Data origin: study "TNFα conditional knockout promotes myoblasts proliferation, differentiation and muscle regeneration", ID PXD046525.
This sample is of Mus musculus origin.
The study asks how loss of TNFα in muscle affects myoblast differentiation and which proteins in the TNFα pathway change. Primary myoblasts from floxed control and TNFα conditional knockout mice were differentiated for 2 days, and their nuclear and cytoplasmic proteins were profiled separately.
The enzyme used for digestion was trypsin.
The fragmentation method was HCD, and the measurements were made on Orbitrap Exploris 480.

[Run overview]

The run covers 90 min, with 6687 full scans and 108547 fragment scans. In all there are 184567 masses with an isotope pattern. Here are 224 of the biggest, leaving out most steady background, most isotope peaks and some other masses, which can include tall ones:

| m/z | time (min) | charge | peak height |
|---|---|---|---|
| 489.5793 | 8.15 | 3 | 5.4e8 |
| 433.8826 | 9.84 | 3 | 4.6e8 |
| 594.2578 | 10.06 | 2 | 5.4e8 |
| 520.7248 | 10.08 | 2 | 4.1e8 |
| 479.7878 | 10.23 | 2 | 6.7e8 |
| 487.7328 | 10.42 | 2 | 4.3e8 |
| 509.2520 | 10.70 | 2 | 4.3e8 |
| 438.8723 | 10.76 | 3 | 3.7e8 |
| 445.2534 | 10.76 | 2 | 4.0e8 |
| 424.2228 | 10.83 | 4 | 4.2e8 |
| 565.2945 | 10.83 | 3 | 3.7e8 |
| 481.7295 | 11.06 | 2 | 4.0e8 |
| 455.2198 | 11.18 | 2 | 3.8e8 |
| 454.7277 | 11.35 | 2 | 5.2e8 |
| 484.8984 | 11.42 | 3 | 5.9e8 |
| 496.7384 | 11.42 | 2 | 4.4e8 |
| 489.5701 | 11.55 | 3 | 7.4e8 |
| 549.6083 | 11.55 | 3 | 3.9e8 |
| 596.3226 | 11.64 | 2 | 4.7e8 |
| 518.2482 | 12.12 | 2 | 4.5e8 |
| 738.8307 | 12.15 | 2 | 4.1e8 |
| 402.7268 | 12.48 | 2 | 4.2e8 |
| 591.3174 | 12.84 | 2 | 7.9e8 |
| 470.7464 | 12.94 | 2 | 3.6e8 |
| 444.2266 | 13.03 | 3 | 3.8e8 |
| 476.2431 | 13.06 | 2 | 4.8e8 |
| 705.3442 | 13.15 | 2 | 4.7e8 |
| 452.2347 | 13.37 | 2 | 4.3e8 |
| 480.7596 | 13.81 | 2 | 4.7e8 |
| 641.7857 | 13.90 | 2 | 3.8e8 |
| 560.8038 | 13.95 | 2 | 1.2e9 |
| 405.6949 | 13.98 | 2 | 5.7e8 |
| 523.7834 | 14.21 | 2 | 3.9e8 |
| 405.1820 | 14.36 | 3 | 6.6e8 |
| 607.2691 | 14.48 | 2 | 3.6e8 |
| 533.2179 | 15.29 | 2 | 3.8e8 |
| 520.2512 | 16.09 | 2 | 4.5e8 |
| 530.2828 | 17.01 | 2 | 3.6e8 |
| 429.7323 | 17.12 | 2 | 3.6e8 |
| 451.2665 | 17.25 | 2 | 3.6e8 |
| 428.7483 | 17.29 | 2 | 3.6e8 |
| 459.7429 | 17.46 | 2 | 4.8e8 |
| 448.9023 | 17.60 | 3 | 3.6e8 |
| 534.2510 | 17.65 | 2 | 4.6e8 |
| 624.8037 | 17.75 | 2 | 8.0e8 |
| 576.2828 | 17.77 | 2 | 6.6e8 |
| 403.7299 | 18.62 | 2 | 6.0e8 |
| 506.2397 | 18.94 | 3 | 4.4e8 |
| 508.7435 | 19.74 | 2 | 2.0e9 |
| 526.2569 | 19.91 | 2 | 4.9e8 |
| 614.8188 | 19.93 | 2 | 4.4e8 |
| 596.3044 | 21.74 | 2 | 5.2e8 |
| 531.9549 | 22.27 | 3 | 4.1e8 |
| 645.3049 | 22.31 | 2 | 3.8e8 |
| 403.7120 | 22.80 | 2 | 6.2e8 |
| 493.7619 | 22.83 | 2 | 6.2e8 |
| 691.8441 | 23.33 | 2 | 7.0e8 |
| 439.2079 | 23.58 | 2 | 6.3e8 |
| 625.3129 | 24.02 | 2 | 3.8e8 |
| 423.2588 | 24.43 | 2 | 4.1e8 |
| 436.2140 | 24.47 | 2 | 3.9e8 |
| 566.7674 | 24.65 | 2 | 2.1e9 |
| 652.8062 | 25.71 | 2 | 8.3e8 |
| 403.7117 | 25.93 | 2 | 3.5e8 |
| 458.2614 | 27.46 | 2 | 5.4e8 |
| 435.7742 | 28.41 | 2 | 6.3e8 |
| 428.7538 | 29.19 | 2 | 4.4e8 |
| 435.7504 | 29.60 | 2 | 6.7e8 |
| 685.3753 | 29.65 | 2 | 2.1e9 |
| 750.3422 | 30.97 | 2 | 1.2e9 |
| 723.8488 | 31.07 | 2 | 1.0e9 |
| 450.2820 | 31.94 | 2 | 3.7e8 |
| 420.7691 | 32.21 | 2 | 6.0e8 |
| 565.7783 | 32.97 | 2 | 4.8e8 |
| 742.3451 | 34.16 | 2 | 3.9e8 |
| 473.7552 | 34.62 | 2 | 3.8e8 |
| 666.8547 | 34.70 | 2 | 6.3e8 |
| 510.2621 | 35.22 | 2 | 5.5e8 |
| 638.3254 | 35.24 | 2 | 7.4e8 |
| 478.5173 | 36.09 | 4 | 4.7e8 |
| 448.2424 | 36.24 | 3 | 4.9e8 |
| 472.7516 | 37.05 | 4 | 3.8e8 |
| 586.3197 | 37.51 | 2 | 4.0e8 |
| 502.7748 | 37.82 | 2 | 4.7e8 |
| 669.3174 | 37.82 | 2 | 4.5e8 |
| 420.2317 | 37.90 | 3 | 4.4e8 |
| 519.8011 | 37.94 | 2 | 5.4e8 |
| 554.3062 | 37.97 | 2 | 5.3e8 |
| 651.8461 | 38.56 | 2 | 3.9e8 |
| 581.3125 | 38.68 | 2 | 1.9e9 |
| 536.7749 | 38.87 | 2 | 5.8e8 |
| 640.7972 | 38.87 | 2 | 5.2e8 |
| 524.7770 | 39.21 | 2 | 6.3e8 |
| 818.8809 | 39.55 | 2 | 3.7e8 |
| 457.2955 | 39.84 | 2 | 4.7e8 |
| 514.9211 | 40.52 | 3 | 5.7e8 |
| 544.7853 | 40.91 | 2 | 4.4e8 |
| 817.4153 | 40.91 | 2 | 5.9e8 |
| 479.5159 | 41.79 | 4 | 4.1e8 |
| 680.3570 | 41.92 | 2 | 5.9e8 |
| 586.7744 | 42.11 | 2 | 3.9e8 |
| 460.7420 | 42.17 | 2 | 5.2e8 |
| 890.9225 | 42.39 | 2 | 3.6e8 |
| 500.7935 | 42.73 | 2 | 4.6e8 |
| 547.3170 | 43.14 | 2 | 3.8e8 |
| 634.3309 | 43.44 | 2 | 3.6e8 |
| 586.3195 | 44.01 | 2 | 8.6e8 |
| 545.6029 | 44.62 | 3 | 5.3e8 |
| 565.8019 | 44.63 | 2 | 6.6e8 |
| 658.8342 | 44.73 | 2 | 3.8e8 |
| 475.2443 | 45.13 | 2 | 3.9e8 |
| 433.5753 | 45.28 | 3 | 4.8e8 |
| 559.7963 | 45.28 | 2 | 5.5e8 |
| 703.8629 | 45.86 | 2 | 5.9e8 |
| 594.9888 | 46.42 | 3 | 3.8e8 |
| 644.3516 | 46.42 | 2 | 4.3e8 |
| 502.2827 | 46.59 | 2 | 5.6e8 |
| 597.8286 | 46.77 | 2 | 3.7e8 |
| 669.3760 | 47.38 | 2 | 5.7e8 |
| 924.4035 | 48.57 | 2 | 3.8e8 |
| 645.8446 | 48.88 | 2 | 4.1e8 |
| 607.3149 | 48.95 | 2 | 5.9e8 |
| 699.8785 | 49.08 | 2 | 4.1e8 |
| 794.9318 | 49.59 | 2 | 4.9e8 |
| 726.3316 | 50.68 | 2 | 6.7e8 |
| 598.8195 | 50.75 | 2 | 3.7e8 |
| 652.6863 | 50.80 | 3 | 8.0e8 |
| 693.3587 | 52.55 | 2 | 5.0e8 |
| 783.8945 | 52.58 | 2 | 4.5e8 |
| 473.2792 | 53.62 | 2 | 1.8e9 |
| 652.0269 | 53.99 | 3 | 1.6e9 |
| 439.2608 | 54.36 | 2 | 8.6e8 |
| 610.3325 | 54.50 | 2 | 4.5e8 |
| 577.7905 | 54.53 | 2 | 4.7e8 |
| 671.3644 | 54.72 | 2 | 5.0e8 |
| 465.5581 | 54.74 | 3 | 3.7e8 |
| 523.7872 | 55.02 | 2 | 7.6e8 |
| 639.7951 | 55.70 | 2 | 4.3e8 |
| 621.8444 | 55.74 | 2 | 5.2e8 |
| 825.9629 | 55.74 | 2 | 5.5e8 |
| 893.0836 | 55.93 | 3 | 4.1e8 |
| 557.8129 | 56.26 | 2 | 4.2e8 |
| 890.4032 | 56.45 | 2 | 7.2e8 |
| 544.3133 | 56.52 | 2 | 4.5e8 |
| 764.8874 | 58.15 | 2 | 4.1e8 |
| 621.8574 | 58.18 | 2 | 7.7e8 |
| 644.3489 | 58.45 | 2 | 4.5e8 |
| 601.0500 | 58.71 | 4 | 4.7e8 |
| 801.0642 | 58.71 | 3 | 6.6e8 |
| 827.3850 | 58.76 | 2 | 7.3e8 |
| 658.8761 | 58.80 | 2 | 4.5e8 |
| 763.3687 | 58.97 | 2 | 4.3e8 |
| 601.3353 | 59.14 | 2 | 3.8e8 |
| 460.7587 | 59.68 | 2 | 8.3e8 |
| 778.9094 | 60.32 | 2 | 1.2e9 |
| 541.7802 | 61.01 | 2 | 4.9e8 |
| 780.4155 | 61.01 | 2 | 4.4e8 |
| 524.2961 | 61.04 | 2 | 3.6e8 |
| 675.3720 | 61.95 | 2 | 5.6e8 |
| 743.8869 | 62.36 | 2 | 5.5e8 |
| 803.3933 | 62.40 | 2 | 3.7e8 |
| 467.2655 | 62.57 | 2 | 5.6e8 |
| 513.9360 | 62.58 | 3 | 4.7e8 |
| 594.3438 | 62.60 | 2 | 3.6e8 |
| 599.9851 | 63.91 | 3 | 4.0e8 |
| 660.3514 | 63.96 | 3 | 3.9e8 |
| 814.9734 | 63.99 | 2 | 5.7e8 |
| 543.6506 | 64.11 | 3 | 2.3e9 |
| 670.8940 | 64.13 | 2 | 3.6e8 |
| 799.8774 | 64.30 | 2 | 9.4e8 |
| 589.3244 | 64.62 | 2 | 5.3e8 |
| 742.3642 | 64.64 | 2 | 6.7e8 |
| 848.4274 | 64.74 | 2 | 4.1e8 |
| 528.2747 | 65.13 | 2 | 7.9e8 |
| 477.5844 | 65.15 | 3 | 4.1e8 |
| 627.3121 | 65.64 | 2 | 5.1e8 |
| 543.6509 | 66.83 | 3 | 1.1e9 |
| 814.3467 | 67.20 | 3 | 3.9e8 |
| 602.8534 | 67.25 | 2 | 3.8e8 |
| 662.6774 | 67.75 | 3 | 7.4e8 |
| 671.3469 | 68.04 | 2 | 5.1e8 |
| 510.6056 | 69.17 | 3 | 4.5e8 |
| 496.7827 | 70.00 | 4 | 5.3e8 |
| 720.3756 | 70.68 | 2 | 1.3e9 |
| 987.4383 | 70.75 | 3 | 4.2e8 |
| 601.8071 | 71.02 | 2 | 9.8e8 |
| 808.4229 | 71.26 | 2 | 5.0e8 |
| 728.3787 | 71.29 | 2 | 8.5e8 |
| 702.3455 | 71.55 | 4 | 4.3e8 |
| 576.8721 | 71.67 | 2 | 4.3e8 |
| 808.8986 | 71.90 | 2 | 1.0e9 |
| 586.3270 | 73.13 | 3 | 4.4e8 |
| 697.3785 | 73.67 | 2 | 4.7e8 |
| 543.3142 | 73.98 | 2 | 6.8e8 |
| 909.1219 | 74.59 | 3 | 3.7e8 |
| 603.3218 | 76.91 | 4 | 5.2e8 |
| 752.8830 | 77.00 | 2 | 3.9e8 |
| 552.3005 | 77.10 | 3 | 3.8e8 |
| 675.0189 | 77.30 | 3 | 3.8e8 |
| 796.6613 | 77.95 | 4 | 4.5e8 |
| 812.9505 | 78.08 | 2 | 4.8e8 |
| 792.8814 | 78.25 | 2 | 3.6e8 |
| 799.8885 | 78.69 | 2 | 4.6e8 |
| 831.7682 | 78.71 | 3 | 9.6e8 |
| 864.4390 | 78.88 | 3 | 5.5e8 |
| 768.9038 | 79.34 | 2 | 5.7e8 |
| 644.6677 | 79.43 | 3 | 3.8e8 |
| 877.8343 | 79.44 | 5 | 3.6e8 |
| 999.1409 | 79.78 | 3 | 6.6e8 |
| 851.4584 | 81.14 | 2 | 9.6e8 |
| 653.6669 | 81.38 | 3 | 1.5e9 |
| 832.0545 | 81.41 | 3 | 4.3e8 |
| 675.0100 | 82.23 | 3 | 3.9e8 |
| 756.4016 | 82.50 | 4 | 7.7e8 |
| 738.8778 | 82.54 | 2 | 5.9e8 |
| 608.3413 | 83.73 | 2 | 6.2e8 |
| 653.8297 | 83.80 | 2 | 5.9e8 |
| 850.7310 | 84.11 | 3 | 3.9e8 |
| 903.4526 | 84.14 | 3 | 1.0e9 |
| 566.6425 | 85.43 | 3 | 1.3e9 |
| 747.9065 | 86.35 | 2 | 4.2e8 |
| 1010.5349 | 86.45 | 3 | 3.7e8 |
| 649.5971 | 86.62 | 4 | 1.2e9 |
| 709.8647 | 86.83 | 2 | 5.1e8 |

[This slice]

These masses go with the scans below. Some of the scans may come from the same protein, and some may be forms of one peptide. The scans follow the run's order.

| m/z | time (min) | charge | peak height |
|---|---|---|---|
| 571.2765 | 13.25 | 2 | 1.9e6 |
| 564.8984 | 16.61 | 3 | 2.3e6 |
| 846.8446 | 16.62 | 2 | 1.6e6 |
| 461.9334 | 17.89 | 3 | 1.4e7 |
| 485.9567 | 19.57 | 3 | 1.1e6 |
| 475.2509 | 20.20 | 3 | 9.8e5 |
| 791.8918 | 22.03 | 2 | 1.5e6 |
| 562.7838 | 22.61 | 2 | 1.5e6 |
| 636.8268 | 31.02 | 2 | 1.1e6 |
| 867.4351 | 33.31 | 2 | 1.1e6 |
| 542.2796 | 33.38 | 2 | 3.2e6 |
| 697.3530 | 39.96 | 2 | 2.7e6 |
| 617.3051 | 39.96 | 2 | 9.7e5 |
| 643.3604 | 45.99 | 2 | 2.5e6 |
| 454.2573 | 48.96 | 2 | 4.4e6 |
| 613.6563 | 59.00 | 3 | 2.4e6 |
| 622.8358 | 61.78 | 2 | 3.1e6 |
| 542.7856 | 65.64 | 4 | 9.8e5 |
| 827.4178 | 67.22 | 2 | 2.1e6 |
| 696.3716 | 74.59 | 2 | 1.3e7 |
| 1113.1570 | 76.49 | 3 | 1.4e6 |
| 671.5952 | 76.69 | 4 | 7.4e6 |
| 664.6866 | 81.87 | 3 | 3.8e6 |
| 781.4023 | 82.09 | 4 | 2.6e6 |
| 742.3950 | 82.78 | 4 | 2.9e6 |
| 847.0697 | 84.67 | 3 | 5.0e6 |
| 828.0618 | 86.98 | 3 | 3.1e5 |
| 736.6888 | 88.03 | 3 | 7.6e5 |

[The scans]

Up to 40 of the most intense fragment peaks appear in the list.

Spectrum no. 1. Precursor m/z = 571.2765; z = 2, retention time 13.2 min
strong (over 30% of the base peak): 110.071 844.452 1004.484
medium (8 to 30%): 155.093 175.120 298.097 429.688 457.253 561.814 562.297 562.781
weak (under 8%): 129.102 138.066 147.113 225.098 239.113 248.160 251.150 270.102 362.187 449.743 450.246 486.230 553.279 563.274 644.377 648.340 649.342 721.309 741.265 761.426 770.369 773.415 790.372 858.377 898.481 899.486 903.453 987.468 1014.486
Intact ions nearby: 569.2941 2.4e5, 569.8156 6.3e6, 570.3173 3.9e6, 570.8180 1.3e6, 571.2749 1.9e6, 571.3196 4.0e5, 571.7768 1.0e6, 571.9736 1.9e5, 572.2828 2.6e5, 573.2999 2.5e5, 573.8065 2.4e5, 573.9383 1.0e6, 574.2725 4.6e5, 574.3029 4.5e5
Candidate sequences:
1. HC[Carbamidomethyl]AENEILR | 99%
Source protein: Nicotinamide N-methyltransferase (Nnmt, O55239)
Ion assignments:
110.071	imm. H
175.120	y1
270.102	a2
298.097	b2
644.377	y5
741.265	b6
773.415	y6
844.452	y7
987.468	y8-NH3
1004.484	y8

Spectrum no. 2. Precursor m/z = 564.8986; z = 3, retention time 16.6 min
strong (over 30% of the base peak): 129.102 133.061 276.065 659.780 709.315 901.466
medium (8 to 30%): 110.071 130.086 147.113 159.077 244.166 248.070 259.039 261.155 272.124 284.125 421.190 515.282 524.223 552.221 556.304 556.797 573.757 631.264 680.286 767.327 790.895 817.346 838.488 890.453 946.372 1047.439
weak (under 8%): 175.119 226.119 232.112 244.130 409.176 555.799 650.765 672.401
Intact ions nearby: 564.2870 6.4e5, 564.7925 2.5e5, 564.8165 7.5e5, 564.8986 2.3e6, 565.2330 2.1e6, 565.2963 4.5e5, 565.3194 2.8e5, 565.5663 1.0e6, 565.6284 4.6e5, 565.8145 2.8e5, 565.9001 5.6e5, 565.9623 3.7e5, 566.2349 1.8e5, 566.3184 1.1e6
Candidate sequences:
1. DC[Carbamidomethyl]VGDVTEHQMC[Carbamidomethyl]NK | 99%
Source protein: Thrombospondin-2 (Thbs2, Q03350)
Ion assignments:
110.071	imm. H
129.102	y1-H2O
130.086	y1-NH3
147.113	y1
244.130	y2-NH3
248.070	a2
261.155	y2
272.124	internal VGD
276.065	b2
409.176	y6 2+
421.190	y3
524.223	y8 2+
552.221	y4
573.757	y9 2+
631.264	y10 2+
650.765	y11-H2O 2+
659.780	y11 2+
680.286	y5
709.315	y12 2+
817.346	y6
1047.439	y8

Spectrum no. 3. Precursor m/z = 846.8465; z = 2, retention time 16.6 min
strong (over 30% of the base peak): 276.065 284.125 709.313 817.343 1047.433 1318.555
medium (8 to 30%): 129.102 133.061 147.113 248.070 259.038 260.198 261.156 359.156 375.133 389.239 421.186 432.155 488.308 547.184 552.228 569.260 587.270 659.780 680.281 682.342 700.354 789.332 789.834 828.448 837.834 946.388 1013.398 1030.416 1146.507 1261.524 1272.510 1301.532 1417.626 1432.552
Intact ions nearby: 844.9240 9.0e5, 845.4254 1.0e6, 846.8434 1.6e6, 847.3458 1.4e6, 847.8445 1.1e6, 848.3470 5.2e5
The same neutral mass as scan 2, at another charge and at about the same time. Shared peaks include scan 2's y2, y3, y4, y5, y6, y8, y11 2+ and y12 2+.
Candidate sequences:
1. DC[Carbamidomethyl]VGDVTEHQMC[Carbamidomethyl]NK | 99%
Source protein: Thrombospondin-2 (Thbs2, Q03350)
Ion assignments:
129.102	y1-H2O
147.113	y1
248.070	a2
261.156	y2
276.065	b2
375.133	b3
421.186	y3
432.155	b4
547.184	b5
552.228	y4
659.780	y11 2+
680.281	y5
709.313	y12 2+
789.332	y13 2+
789.834	y13 2+ isotope
817.343	y6
837.834	precursor-H2O 2+
946.388	y7
1013.398	b9
1030.416	y8-NH3
1047.433	y8
1146.507	y9
1261.524	y10
1272.510	b11
1301.532	y11-NH3
1318.555	y11
1417.626	y12

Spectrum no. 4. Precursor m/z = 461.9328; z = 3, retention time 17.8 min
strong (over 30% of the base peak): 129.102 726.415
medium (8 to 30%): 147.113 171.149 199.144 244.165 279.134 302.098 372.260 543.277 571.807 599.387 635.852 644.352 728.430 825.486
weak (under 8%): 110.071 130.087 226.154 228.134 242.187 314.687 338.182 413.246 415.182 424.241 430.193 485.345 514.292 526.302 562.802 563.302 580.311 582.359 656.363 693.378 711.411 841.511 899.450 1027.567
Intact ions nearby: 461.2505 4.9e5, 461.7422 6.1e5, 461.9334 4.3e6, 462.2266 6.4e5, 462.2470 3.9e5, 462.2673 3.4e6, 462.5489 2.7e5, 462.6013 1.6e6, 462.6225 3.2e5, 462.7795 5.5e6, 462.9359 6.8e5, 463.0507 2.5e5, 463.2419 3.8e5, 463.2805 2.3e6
Candidate sequences:
1. KDIGETTPPVAKK | 75%
2. LKEDVEKNLAPK | 15%
3. KIDGETTPPVAKK | 5%
Source protein: Testis-specific gene A8 protein (Tsga8, Q9JJL0), if the peptide is right
Ion assignments, assuming the first:
129.102	y1-H2O
130.087	y1-NH3
147.113	y1
514.292	y10 2+
543.277	b5
841.511	y8

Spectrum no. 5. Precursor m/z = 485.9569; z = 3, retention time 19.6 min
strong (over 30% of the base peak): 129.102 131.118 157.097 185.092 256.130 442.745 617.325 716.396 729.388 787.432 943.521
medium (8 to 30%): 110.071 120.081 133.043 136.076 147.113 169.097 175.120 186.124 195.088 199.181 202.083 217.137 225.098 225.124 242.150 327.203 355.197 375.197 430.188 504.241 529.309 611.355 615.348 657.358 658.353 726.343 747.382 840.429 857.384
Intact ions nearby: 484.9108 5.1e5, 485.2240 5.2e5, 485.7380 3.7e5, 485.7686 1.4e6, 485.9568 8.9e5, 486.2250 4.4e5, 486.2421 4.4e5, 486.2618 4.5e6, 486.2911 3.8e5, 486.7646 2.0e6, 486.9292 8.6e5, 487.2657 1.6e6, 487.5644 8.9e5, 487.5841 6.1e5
Candidate sequences:
1. IITGKPSGAISGVQK | 55%
Source protein: Serine/threonine-protein kinase TBK1 (Tbk1, Q9WUN2), if the peptide is right
Ion assignments:
129.102	y1-H2O
147.113	y1
199.181	a2
615.348	y13 2+
943.521	y10
Looks chimeric with: SPAVLEAER, charge 2, m/z 486.26; its peaks: y1 175.120, b2 185.092, b3 256.130, b4 355.197, y3 375.197, y4 504.241, y5 617.325, y6 716.396, y7 787.432

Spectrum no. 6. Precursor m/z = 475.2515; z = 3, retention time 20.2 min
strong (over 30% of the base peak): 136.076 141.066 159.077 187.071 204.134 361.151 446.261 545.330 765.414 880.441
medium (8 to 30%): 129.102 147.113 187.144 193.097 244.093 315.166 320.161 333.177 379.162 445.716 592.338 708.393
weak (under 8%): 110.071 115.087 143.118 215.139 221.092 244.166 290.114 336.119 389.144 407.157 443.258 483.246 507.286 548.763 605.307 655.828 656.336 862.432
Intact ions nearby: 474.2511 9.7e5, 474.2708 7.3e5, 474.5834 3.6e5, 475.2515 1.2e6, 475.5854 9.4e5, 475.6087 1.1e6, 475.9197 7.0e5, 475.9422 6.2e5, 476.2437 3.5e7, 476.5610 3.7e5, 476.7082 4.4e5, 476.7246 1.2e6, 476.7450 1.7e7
Candidate sequences:
1. LTIMHSHIN[Deamidated]GATK | 55%
Source protein: E3 ubiquitin/ISG15 ligase TRIM25 (Trim25, Q61510), if the peptide is right
Ion assignments:
110.071	imm. H
129.102	y1-H2O
147.113	y1
187.144	a2
215.139	b2
333.177	b6-H2O 2+
483.246	y9 2+
548.763	y10 2+
605.307	y11 2+
655.828	y12 2+
656.336	y12 2+ isotope

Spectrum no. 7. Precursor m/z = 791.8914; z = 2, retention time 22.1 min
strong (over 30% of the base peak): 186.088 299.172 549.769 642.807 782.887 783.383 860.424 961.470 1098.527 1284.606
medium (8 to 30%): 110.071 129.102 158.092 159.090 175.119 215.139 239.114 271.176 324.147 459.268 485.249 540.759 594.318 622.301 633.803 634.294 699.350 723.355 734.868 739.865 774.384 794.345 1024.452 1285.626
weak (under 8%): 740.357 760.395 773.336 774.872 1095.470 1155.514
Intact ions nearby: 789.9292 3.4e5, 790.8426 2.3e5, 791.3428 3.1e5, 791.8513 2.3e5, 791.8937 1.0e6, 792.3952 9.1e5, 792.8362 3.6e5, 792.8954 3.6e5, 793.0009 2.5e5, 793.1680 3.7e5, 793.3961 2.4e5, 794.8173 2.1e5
Candidate sequences:
1. NALWHTGNTEGQVR | 99%
Source protein: Thrombospondin-2 (Thbs2, Q03350)
Ion assignments:
110.071	imm. H
158.092	a2
159.090	imm. W
175.119	y1
186.088	b2
239.114	internal HT
271.176	a3
299.172	b3
324.147	internal WH
459.268	y4
485.249	b4
540.759	y10-H2O 2+
549.769	y10 2+
633.803	y11-H2O 2+
634.294	y11-NH3 2+
642.807	y11 2+
699.350	y12 2+
723.355	b6
734.868	y13 2+
782.887	precursor-H2O 2+
783.383	precursor-NH3 2+
860.424	y8
961.470	y9
1098.527	y10
1284.606	y11

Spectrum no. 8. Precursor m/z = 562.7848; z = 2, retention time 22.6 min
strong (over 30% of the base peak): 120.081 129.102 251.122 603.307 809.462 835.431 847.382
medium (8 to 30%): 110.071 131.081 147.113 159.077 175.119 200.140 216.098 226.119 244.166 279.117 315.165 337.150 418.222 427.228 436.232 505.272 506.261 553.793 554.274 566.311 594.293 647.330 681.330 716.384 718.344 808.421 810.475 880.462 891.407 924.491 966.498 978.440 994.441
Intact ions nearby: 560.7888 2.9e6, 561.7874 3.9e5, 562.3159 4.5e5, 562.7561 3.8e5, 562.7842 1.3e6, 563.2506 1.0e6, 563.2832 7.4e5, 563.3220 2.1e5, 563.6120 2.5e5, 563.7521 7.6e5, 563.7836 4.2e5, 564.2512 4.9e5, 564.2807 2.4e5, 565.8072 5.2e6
Candidate sequences:
1. SAGTTLSIC[Carbamidomethyl]SK | 90%
Source protein: E3 ubiquitin/ISG15 ligase TRIM25 (Trim25, Q61510)
Ion assignments:
129.102	y1-H2O
131.081	a2
147.113	y1
159.077	b2
216.098	b3
554.274	precursor-NH3 2+
594.293	y5
808.421	y7
966.498	y9

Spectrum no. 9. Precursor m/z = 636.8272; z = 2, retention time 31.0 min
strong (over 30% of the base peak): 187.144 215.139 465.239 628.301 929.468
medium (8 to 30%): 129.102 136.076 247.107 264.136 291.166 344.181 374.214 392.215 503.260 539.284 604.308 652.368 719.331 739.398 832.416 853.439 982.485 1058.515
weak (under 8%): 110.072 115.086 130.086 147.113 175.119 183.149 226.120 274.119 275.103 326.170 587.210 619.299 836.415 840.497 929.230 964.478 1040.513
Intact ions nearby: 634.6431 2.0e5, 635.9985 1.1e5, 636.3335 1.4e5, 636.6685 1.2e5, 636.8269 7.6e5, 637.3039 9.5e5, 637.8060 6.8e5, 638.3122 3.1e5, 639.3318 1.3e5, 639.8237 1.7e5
Candidate sequences:
1. TLEPLDTEGAAR | 99%
Source protein: Histone deacetylase 7 (Hdac7, Q8C2B3)
Ion assignments:
175.119	y1
187.144	a2
215.139	b2
326.170	b3-H2O
344.181	b3
374.214	y4
465.239	y9 2+
503.260	y5
604.308	y6
719.331	y7
832.416	y8
929.468	y9
1058.515	y10
Looks chimeric with: QYENSIFTGSK, charge 2, m/z 637.30; its peaks: y1 147.113, y3 291.166, y4 392.215, y5 539.284, y6 652.368, y7 739.398, y8 853.439, y9 982.485

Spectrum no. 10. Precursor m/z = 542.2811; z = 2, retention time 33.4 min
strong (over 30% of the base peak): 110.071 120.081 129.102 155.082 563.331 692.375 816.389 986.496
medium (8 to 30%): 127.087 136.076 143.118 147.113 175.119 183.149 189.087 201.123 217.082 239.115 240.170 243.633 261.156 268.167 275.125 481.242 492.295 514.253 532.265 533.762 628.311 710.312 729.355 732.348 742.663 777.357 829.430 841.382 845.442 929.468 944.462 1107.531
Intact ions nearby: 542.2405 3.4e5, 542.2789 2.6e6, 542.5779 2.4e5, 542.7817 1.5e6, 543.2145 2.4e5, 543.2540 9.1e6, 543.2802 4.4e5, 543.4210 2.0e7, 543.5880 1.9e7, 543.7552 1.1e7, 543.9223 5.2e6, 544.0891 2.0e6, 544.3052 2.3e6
Candidate sequences:
1. PGISTFGYNK | 90%
Source protein: RNA-binding motif, single-stranded-interacting protein 2 (Rbms2, Q8VC70)
Ion assignments:
120.081	imm. F
127.087	a2
129.102	y1-H2O
136.076	imm. Y
147.113	y1
155.082	b2
189.087	internal ST
201.123	internal IS
240.170	a3
261.156	y2
268.167	b3
481.242	y4
533.762	precursor-NH3 2+
628.311	y5
729.355	y6
816.389	y7
929.468	y8
986.496	y9

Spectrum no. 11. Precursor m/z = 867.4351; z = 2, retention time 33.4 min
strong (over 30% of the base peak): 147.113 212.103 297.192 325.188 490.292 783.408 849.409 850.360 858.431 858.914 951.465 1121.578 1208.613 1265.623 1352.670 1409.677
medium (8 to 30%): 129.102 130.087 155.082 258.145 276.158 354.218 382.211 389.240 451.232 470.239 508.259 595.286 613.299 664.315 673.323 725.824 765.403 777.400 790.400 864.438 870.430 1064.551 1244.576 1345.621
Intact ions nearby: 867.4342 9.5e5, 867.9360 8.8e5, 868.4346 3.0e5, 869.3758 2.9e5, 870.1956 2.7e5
Candidate sequences:
1. PGGLGSGSGISSGTETLEK | 99%
Source protein: OTU domain-containing protein 7B (Otud7b, B2RUR8)
Ion assignments:
129.102	y1-H2O
130.087	y1-NH3
147.113	y1
155.082	b2
212.103	b3
258.145	y2-H2O
276.158	y2
297.192	a4
325.188	b4
354.218	a5
382.211	b5
389.240	y3
451.232	b6-H2O
490.292	y4
508.259	b7-H2O
595.286	b8-H2O
613.299	b8
765.403	b10-H2O
777.400	y7
783.408	b10
790.400	y17 2+
858.431	precursor-H2O 2+
858.914	precursor-NH3 2+
864.438	y8
870.430	b11
951.465	y9
1064.551	y10
1121.578	y11
1208.613	y12
1244.576	b15
1265.623	y13
1345.621	b16
1352.670	y14
1409.677	y15

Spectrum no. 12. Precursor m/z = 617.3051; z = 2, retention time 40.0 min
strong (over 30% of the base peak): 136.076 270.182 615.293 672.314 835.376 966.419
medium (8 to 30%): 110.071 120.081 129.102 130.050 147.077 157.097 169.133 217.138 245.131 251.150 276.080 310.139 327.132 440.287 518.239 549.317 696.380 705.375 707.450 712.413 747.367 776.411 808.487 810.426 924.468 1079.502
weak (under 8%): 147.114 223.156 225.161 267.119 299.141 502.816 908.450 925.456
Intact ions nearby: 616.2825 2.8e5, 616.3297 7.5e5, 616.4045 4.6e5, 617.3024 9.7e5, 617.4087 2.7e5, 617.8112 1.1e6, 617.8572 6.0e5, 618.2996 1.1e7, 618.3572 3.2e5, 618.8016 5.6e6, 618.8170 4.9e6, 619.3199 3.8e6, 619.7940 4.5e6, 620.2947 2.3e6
Candidate sequences: no reliable match
Seems to contain ions of: GVLMYGPPGC[Carbamidomethyl]GK, charge 2, m/z 618.30; its peaks: y1 147.114, b2 157.097, b3 270.182, y5 518.239, y6 615.293, y7 672.314, y8 835.376, y9 966.419, y10 1079.502

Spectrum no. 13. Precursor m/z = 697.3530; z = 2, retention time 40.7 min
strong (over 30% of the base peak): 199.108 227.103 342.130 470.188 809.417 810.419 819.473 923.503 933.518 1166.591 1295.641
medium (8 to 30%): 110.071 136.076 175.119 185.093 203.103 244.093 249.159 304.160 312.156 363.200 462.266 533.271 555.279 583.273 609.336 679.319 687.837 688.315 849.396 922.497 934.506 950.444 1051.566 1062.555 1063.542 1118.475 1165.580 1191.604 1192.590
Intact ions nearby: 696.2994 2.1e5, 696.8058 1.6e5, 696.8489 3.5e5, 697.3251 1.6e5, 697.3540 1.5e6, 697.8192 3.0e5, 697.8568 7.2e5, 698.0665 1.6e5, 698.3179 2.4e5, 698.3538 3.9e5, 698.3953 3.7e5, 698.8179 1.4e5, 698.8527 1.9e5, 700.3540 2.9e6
Candidate sequences:
1. TTEENPIFVTSR | 99%
Source protein: Serine/threonine-protein kinase TBK1 (Tbk1, Q9WUN2)
Ion assignments:
175.119	y1
185.093	b2-H2O
203.103	b2
363.200	y3
462.266	y4
470.188	internal EENP
609.336	y5
819.473	y7
933.518	y8
1062.555	y9
1191.604	y10

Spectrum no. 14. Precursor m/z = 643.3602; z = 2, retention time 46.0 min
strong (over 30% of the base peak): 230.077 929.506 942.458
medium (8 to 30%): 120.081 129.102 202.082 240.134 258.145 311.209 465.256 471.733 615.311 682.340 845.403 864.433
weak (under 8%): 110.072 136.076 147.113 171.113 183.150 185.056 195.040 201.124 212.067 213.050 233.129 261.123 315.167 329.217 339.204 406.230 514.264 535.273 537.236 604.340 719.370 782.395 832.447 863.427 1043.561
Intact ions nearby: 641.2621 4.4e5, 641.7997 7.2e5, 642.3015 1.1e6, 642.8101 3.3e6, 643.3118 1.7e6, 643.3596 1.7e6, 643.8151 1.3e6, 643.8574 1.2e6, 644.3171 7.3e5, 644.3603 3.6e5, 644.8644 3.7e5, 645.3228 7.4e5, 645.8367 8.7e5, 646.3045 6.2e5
Candidate sequences:
1. LGSVPLDSQLTR | 99%
Source protein: Cytosolic Fe-S cluster assembly factor NUBP2 (Nubp2, Q9R061)
Ion assignments:
171.113	b2
240.134	b3-H2O
258.145	b3
339.204	b4-H2O
465.256	y8 2+
604.340	y5
719.370	y6
832.447	y7
929.506	y8

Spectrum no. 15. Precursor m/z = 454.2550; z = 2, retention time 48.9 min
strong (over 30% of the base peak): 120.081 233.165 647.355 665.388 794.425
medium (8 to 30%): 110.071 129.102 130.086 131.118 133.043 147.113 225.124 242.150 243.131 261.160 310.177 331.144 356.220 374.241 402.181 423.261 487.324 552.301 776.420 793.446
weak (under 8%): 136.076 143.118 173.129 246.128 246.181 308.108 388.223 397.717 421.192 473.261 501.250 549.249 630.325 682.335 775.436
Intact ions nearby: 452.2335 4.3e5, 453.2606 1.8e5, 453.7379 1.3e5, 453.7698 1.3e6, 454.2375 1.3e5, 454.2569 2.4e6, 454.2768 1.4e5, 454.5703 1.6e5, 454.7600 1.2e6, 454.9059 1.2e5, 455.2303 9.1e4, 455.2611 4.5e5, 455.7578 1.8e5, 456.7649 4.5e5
Candidate sequences:
1. IFC[Carbamidomethyl]LGAVK | 90%
Source protein: Nicotinamide N-methyltransferase (Nnmt, O55239)
Ion assignments:
120.081	imm. F
129.102	y1-H2O
130.086	y1-NH3
133.043	imm. C(cam)
147.113	y1
233.165	a2
242.150	internal LGA
246.181	y2
261.160	b2
308.108	internal FC[Carbamidomethyl]
331.144	internal C[Carbamidomethyl]LG
374.241	y4
397.717	y7 2+
402.181	internal C[Carbamidomethyl]LGA
421.192	b3
487.324	y5
630.325	y6-NH3
647.355	y6
794.425	y7

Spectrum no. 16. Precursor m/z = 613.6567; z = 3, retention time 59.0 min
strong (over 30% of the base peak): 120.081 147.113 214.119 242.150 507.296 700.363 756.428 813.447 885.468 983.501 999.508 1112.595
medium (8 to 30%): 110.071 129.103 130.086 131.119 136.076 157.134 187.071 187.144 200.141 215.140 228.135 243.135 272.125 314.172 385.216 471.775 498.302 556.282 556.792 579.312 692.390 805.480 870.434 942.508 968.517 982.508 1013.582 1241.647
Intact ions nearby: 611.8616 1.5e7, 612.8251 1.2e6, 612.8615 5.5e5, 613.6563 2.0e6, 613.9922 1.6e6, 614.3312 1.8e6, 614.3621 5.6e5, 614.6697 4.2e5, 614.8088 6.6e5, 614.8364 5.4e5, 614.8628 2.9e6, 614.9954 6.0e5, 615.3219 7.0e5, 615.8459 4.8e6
Candidate sequences:
1. VNLEAAELGEISDIHTK | 99%
Source protein: Serine/threonine-protein kinase TBK1 (Tbk1, Q9WUN2)
Ion assignments:
110.071	imm. H
129.103	y1-H2O
130.086	y1-NH3
147.113	y1
187.071	internal GE
200.141	internal NL-CO
214.119	b2
215.140	internal LE-CO
228.135	internal NL
243.135	internal LE
272.125	internal EAA
314.172	internal LEA
385.216	y3
498.302	y4
556.792	y10 2+
700.363	y6
813.447	y7
870.434	y16 2+
999.508	y9
1112.595	y10
1241.647	y11

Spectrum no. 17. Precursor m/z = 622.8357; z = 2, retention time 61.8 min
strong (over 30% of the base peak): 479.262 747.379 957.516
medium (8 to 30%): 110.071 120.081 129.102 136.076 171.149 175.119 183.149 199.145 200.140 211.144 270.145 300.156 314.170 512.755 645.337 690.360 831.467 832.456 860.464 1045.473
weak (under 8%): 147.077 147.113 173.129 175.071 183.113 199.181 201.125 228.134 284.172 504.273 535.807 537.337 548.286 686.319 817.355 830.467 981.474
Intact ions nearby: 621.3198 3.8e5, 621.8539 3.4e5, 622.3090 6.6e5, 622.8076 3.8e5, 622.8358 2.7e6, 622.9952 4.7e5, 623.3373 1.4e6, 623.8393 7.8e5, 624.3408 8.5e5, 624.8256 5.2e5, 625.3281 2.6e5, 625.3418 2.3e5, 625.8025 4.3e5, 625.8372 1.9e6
Candidate sequences:
1. SSLPLGWETVR | 99%
Source protein: Nicotinamide N-methyltransferase (Nnmt, O55239)
Ion assignments:
147.077	a2
173.129	internal SL-CO
175.071	b2
175.119	y1
183.113	internal SL-H2O
183.149	internal LP-CO
201.125	internal SL
211.144	internal LP
270.145	b3-H2O
479.262	y8 2+
504.273	y4
535.807	y9 2+
690.360	y5
747.379	y6
860.464	y7
957.516	y8

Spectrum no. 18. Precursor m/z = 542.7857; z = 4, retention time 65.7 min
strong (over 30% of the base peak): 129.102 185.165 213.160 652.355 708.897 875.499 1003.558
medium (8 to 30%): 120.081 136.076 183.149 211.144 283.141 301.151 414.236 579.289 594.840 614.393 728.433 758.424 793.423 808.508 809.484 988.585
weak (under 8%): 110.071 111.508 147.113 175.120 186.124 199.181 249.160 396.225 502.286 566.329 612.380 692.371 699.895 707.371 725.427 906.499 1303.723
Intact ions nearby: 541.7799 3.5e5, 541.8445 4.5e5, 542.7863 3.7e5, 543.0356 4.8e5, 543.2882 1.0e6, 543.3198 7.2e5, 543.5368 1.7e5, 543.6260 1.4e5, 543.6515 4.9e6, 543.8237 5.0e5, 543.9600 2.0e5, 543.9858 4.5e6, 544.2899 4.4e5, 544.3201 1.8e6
Candidate sequences:
1. IYIHSYNTAAVFHELVYK | 60%
Source protein: Serine/threonine-protein kinase TBK1 (Tbk1, Q9WUN2), if the peptide is right
Ion assignments:
110.071	imm. H
120.081	imm. F
129.102	y1-H2O
136.076	imm. Y
147.113	y1
249.160	a2

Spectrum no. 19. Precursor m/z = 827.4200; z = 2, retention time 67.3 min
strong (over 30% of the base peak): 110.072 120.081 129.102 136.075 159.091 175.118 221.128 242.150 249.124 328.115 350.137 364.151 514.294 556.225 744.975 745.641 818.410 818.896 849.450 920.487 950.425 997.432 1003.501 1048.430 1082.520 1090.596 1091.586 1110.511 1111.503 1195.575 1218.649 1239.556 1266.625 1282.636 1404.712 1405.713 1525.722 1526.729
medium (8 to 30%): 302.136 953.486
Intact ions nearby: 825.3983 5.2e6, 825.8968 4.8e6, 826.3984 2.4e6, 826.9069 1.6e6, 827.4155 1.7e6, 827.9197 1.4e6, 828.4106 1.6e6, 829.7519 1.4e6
Candidate sequences:
1. KGADSLENFLFQER | 90%
Source protein: ATP-dependent RNA helicase DDX3Y (Ddx3y, Q62095)
Ion assignments:
120.081	imm. F
175.118	y1
818.410	precursor-H2O 2+
818.896	precursor-NH3 2+
953.486	y7
1082.520	y8
1282.636	y10
1525.722	y13
1526.729	y13 isotope

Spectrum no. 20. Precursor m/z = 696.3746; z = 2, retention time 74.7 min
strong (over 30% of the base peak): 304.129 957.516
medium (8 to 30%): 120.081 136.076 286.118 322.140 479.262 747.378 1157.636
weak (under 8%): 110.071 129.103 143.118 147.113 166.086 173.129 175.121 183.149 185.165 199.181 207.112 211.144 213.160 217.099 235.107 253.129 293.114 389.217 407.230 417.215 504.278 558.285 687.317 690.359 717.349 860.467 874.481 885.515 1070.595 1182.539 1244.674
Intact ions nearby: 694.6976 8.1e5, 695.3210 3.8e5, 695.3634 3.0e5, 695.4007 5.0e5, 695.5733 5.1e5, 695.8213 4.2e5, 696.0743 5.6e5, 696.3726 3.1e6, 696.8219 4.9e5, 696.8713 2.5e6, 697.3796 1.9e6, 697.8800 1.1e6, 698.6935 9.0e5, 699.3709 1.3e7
Compared with scan 17, the neutral mass is about 147.08 Da heavier. Shared peaks include scan 17's y1, y4, y5, y6, y7, y8 and y8 2+. Moved by the same mass: that scan's b2 to 322.140 (b3 here).
Candidate sequences:
1. FSSLPLGWETVR | 90%
Source protein: Nicotinamide N-methyltransferase (Nnmt, O55239)
Ion assignments:
120.081	imm. F
175.121	y1
183.149	internal LP-CO
207.112	a2
211.144	internal LP
217.099	b2-H2O
235.107	b2
304.129	b3-H2O
322.140	b3
417.215	b4-H2O
479.262	y8 2+
504.278	y4
690.359	y5
747.378	y6
860.467	y7
957.516	y8
1070.595	y9
1157.636	y10
1244.674	y11

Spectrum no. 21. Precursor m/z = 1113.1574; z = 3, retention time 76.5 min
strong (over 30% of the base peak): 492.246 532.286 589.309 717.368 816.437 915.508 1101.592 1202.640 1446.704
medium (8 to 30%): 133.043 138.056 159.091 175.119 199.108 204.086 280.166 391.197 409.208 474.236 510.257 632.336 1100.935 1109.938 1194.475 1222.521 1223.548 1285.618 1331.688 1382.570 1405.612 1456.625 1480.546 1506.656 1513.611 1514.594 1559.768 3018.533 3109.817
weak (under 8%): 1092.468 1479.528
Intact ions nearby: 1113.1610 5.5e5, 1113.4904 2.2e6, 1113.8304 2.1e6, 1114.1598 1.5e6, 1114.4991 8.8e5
Candidate sequences:
1. EPVTTPC[Carbamidomethyl]GHNFC[Carbamidomethyl]MSC[Carbamidomethyl]LDETWVVQGPPYR | 90%
Source protein: E3 ubiquitin/ISG15 ligase TRIM25 (Trim25, Q61510)
Ion assignments:
133.043	imm. C(cam)
159.091	imm. W
175.119	y1
199.108	a2
409.208	b4-H2O
510.257	b5-H2O
532.286	y4
589.309	y5
717.368	y6
816.437	y7
915.508	y8
1101.592	y9
1109.938	b19-H2O 2+
1202.640	y10
1222.521	b11-H2O
1331.688	y11
1382.570	b12-H2O
1405.612	y23 2+
1446.704	y12
1506.656	y25 2+
1513.611	b13-H2O
1514.594	b13-NH3
1559.768	y13

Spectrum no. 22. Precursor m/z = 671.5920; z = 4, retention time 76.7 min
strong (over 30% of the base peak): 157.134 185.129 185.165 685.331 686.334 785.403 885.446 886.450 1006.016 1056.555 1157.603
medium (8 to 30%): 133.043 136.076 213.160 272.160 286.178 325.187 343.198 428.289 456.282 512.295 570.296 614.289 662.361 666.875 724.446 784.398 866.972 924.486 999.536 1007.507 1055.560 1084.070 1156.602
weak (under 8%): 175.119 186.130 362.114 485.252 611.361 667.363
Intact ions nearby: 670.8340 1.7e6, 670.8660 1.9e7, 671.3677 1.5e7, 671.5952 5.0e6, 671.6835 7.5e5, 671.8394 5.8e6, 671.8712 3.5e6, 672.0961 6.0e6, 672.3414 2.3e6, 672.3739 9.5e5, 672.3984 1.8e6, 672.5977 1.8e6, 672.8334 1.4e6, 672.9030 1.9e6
Candidate sequences:
1. VLSGC[Carbamidomethyl]GVYDGTEIHEASAILVHLSR | 90%
Source protein: Glutamine amidotransferase-like class 1 domain-containing protein 3, mitochondrial (Gatd3, Q9D172)
Ion assignments:
133.043	imm. C(cam)
136.076	imm. Y
175.119	y1
185.165	a2
213.160	b2
272.160	internal SAI
343.198	internal ASAI
362.114	internal SGC[Carbamidomethyl]G
512.295	y4
611.361	y5
666.875	y12 2+
724.446	y6
866.972	y16 2+
924.486	y17 2+
1006.016	y18 2+
1055.560	y19 2+
1084.070	y20 2+

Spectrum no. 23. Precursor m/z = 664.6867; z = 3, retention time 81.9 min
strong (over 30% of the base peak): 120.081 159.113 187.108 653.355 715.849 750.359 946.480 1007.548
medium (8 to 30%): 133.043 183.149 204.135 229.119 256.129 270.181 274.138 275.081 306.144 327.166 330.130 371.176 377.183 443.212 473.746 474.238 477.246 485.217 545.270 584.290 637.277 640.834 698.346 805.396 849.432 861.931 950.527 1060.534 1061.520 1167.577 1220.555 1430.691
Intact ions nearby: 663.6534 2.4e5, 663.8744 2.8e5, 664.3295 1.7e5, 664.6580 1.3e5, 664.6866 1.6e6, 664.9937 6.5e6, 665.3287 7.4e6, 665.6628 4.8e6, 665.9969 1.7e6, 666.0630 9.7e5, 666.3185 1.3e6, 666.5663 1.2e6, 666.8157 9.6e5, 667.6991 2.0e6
Candidate sequences:
1. VGILDVDLC[Carbamidomethyl]GPSIPHMLR | 90%
Source protein: Cytosolic Fe-S cluster assembly factor NUBP2 (Nubp2, Q9R061)
Ion assignments:
133.043	imm. C(cam)
270.181	b3
330.130	internal DVD
443.212	internal LDVD
584.290	y10 2+
640.834	y11 2+
653.355	y5
698.346	y12 2+
805.396	y14 2+
861.931	y15 2+
950.527	y8
1007.548	y9
1167.577	y10
Looks chimeric with: SVSAFAPIC[Carbamidomethyl]NPVLC[Carbamidomethyl]SWGK, charge 3, m/z 664.99; its peaks: b2 187.108, y2 204.135, b3 274.138, y4 477.246, y5 637.277, y6 750.359, y7 849.432, y8 946.480, y10 1220.555, y12 1430.691

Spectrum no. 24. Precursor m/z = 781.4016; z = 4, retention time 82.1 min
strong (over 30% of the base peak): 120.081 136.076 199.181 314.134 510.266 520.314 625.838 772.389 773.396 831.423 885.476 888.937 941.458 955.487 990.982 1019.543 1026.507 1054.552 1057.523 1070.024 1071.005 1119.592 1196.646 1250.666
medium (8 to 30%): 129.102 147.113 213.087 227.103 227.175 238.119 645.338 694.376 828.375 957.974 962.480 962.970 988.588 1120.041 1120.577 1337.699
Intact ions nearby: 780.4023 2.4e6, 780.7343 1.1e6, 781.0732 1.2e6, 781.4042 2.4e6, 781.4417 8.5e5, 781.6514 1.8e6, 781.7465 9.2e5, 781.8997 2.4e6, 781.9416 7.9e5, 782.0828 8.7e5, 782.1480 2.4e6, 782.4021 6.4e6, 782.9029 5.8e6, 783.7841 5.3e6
Candidate sequences:
1. EFAPDLVLVSAGFDAAEGHPAPLGGYHVSAK | 90%
Source protein: Histone deacetylase 7 (Hdac7, Q8C2B3)
Ion assignments:
120.081	imm. F
129.102	y1-H2O
136.076	imm. Y
147.113	y1
772.389	b7
831.423	y17 2+
885.476	b8
888.937	y18 2+
962.480	y19 2+
990.982	y20 2+
1026.507	y21 2+
1070.024	y22 2+
1196.646	y12

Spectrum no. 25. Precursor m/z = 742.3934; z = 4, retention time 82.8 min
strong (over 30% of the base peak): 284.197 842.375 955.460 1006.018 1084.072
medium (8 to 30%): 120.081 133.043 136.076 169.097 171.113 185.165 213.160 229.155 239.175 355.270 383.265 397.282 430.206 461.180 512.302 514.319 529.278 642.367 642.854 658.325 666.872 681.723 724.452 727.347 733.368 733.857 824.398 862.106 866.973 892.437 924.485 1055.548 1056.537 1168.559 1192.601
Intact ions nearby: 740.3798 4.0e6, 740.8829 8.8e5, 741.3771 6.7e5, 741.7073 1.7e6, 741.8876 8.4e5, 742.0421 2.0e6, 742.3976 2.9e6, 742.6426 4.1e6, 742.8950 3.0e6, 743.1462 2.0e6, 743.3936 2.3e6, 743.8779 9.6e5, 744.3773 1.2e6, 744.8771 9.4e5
Compared with scan 22, the neutral mass is about 283.21 Da heavier. Recurring here: that scan's y4, y6, y12 2+, y16 2+, y17 2+, y18 2+, y19 2+ and y20 2+.
Candidate sequences:
1. VALVLSGC[Carbamidomethyl]GVYDGTEIHEASAILVHLSR | 90%
Source protein: Glutamine amidotransferase-like class 1 domain-containing protein 3, mitochondrial (Gatd3, Q9D172)
Ion assignments:
133.043	imm. C(cam)
136.076	imm. Y
171.113	b2
185.165	internal LV-CO
213.160	internal LV
284.197	b3
355.270	a4
383.265	b4
397.282	internal ALVL
512.302	y4
666.872	y12 2+
724.452	y6
824.398	y23 3+
862.106	y24 3+
866.973	y16 2+
924.485	y17 2+
1006.018	y18 2+
1055.548	y19 2+
1084.072	y20 2+
1192.601	y22 2+

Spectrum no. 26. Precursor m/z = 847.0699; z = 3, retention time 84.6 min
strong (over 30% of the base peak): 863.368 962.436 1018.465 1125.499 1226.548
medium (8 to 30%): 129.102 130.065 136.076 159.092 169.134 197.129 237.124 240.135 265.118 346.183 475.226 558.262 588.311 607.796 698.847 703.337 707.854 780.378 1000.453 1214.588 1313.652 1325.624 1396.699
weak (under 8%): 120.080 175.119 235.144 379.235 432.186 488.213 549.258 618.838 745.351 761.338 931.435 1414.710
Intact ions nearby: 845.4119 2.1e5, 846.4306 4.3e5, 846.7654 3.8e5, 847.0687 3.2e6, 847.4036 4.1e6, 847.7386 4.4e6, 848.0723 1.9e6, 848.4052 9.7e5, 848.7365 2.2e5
Candidate sequences:
1. KEPGAFDWSPVVTYVC[Carbamidomethyl]DLEGNR | 99%
Source protein: Nicotinamide N-methyltransferase (Nnmt, O55239)
Ion assignments:
120.080	imm. F
136.076	imm. Y
159.092	imm. W
169.134	internal PV-CO
175.119	y1
197.129	internal PV
237.124	internal TY-CO
240.135	b2-H2O
265.118	internal TY
346.183	y3
432.186	y7 2+
475.226	y4
488.213	internal PGAFD
549.258	b10-H2O 2+
558.262	b10 2+
588.311	y5
607.796	b11 2+
698.847	b13-H2O 2+
703.337	y6
707.854	b13 2+
745.351	b7
780.378	b14-H2O 2+
863.368	y7
931.435	b8
962.436	y8
1000.453	b9-H2O
1018.465	b9
1125.499	y9
1214.588	b11
1226.548	y10
1313.652	b12
1325.624	y11
1396.699	b13-H2O
1414.710	b13

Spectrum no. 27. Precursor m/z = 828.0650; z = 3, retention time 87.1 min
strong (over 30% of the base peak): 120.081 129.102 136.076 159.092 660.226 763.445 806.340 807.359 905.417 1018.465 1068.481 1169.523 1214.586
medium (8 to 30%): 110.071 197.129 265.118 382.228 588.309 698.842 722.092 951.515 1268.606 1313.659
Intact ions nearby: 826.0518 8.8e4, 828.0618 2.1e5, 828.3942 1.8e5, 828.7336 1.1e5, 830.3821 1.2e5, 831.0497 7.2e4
Relative to scan 26, the neutral mass is about 57.01 Da lighter. Shared peaks include that scan's b9, b11, b12 and y5. Moved by the same mass: scan 26's y7 to 806.340, y8 to 905.417, y9 to 1068.481, y10 to 1169.523, y11 to 1268.606.
Candidate sequences:
1. KEPGAFDWSPVVTYVCDLEGNR | 90%
Source protein: Nicotinamide N-methyltransferase (Nnmt, O55239)
Ion assignments:
120.081	imm. F
136.076	imm. Y
159.092	imm. W
197.129	internal PV
265.118	internal TY
588.309	y5
698.842	b13-H2O 2+
806.340	y7
905.417	y8
1018.465	b9
1068.481	y9
1169.523	y10
1214.586	b11
1268.606	y11
1313.659	b12

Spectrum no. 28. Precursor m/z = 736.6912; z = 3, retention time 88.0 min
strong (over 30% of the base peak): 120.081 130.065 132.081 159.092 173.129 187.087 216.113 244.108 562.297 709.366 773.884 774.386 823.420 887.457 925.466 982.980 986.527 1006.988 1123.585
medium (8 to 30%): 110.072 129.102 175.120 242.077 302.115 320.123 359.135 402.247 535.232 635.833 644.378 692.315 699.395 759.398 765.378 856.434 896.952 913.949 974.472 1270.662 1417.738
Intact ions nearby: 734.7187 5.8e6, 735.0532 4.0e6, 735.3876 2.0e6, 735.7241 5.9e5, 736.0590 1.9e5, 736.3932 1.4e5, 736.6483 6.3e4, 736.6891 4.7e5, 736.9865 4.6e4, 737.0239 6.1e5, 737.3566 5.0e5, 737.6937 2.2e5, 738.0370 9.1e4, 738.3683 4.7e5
Candidate sequences:
1. GWDGFVEFFHVQDLEGGIR | 99%
Source protein: Induced myeloid leukemia cell differentiation protein Mcl-1 homolog (Mcl1, P97287)
Ion assignments:
110.072	imm. H
120.081	imm. F
159.092	imm. W
175.120	y1
216.113	a2
244.108	b2
302.115	internal WD
320.123	internal DGF
359.135	b3
402.247	y4
562.297	y10 2+
635.833	y11 2+
644.378	y6
709.366	y12 2+
759.398	y7
765.378	y13-NH3 2+
773.884	y13 2+
774.386	y13 2+ isotope
823.420	y14 2+
887.457	y8
896.952	y15 2+
925.466	y16 2+
974.472	y17-NH3 2+
982.980	y17 2+
986.527	y9
1123.585	y10
1270.662	y11
1417.738	y12

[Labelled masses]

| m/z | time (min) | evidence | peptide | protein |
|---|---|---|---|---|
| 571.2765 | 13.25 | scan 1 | HC[Carbamidomethyl]AENEILR | Nnmt |
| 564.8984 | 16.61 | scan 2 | DC[Carbamidomethyl]VGDVTEHQMC[Carbamidomethyl]NK | Thbs2 |
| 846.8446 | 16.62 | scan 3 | DC[Carbamidomethyl]VGDVTEHQMC[Carbamidomethyl]NK | Thbs2 |
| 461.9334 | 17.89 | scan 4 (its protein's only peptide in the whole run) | KDIGETTPPVAKK (uncertain) | Tsga8, if the peptide is right (rests on one peptide) |
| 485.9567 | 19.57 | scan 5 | IITGKPSGAISGVQK (uncertain) | Tbk1, if the peptide is right |
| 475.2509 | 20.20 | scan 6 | LTIMHSHIN[Deamidated]GATK (uncertain) | Trim25, if the peptide is right |
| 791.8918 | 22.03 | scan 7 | NALWHTGNTEGQVR | Thbs2 |
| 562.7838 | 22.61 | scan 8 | SAGTTLSIC[Carbamidomethyl]SK | Trim25 |
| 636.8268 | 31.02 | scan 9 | TLEPLDTEGAAR | Hdac7 |
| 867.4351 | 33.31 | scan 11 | PGGLGSGSGISSGTETLEK | Otud7b |
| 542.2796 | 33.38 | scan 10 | PGISTFGYNK | Rbms2 |
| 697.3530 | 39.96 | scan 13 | TTEENPIFVTSR | Tbk1 |
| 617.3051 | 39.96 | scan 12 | no label | - |
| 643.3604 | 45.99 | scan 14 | LGSVPLDSQLTR | Nubp2 |
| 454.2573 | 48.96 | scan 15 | IFC[Carbamidomethyl]LGAVK | Nnmt |
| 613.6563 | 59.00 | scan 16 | VNLEAAELGEISDIHTK | Tbk1 |
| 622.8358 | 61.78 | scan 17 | SSLPLGWETVR | Nnmt |
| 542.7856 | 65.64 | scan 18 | IYIHSYNTAAVFHELVYK (uncertain) | Tbk1, if the peptide is right |
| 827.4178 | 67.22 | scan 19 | KGADSLENFLFQER | Ddx3y |
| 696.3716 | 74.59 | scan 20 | FSSLPLGWETVR | Nnmt |
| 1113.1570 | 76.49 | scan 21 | EPVTTPC[Carbamidomethyl]GHNFC[Carbamidomethyl]MSC[Carbamidomethyl]LDETWVVQGPPYR | Trim25 |
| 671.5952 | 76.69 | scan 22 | VLSGC[Carbamidomethyl]GVYDGTEIHEASAILVHLSR | Gatd3 |
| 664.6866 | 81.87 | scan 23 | VGILDVDLC[Carbamidomethyl]GPSIPHMLR | Nubp2 |
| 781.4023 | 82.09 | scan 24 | EFAPDLVLVSAGFDAAEGHPAPLGGYHVSAK | Hdac7 |
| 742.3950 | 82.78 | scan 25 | VALVLSGC[Carbamidomethyl]GVYDGTEIHEASAILVHLSR | Gatd3 |
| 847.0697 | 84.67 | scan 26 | KEPGAFDWSPVVTYVC[Carbamidomethyl]DLEGNR | Nnmt |
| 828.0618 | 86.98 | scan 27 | KEPGAFDWSPVVTYVCDLEGNR | Nnmt |
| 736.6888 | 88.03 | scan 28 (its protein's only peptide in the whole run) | GWDGFVEFFHVQDLEGGIR | Mcl1 (rests on one peptide) |

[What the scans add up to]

- Scans 1, 15, 17, 20, 26 and 27: 5 peptides of Nicotinamide N-methyltransferase (Nnmt, O55239). These scans cover residues 31-39, 48-55, 100-121 and 211-222 of its 264 residues.
- Scans 2, 3 and 7: 2 peptides of Thrombospondin-2 (Thbs2, Q03350). These scans cover residues 532-545 and 1080-1093 of its 1172 residues.
- Scans 8 and 21: 2 peptides of E3 ubiquitin/ISG15 ligase TRIM25 (Trim25, Q61510). These scans cover residues 22-49 and 624-634 of its 634 residues. Scan 6 may belong here too.
- Scans 9 and 24: 2 peptides of Histone deacetylase 7 (Hdac7, Q8C2B3). These scans cover residues 139-150 and 775-805 of its 938 residues.
- Scans 13 and 16: 2 peptides of Serine/threonine-protein kinase TBK1 (Tbk1, Q9WUN2). These scans cover residues 373-384 and 488-504 of its 729 residues. Scans 5 and 18 may belong here too.
- Scans 14 and 23: 2 peptides of Cytosolic Fe-S cluster assembly factor NUBP2 (Nubp2, Q9R061). These scans cover residues 50-67 and 227-238 of its 275 residues.
- Scans 22 and 25: 2 peptides of Glutamine amidotransferase-like class 1 domain-containing protein 3, mitochondrial (Gatd3, Q9D172). These scans cover residues 43-70 of its 266 residues.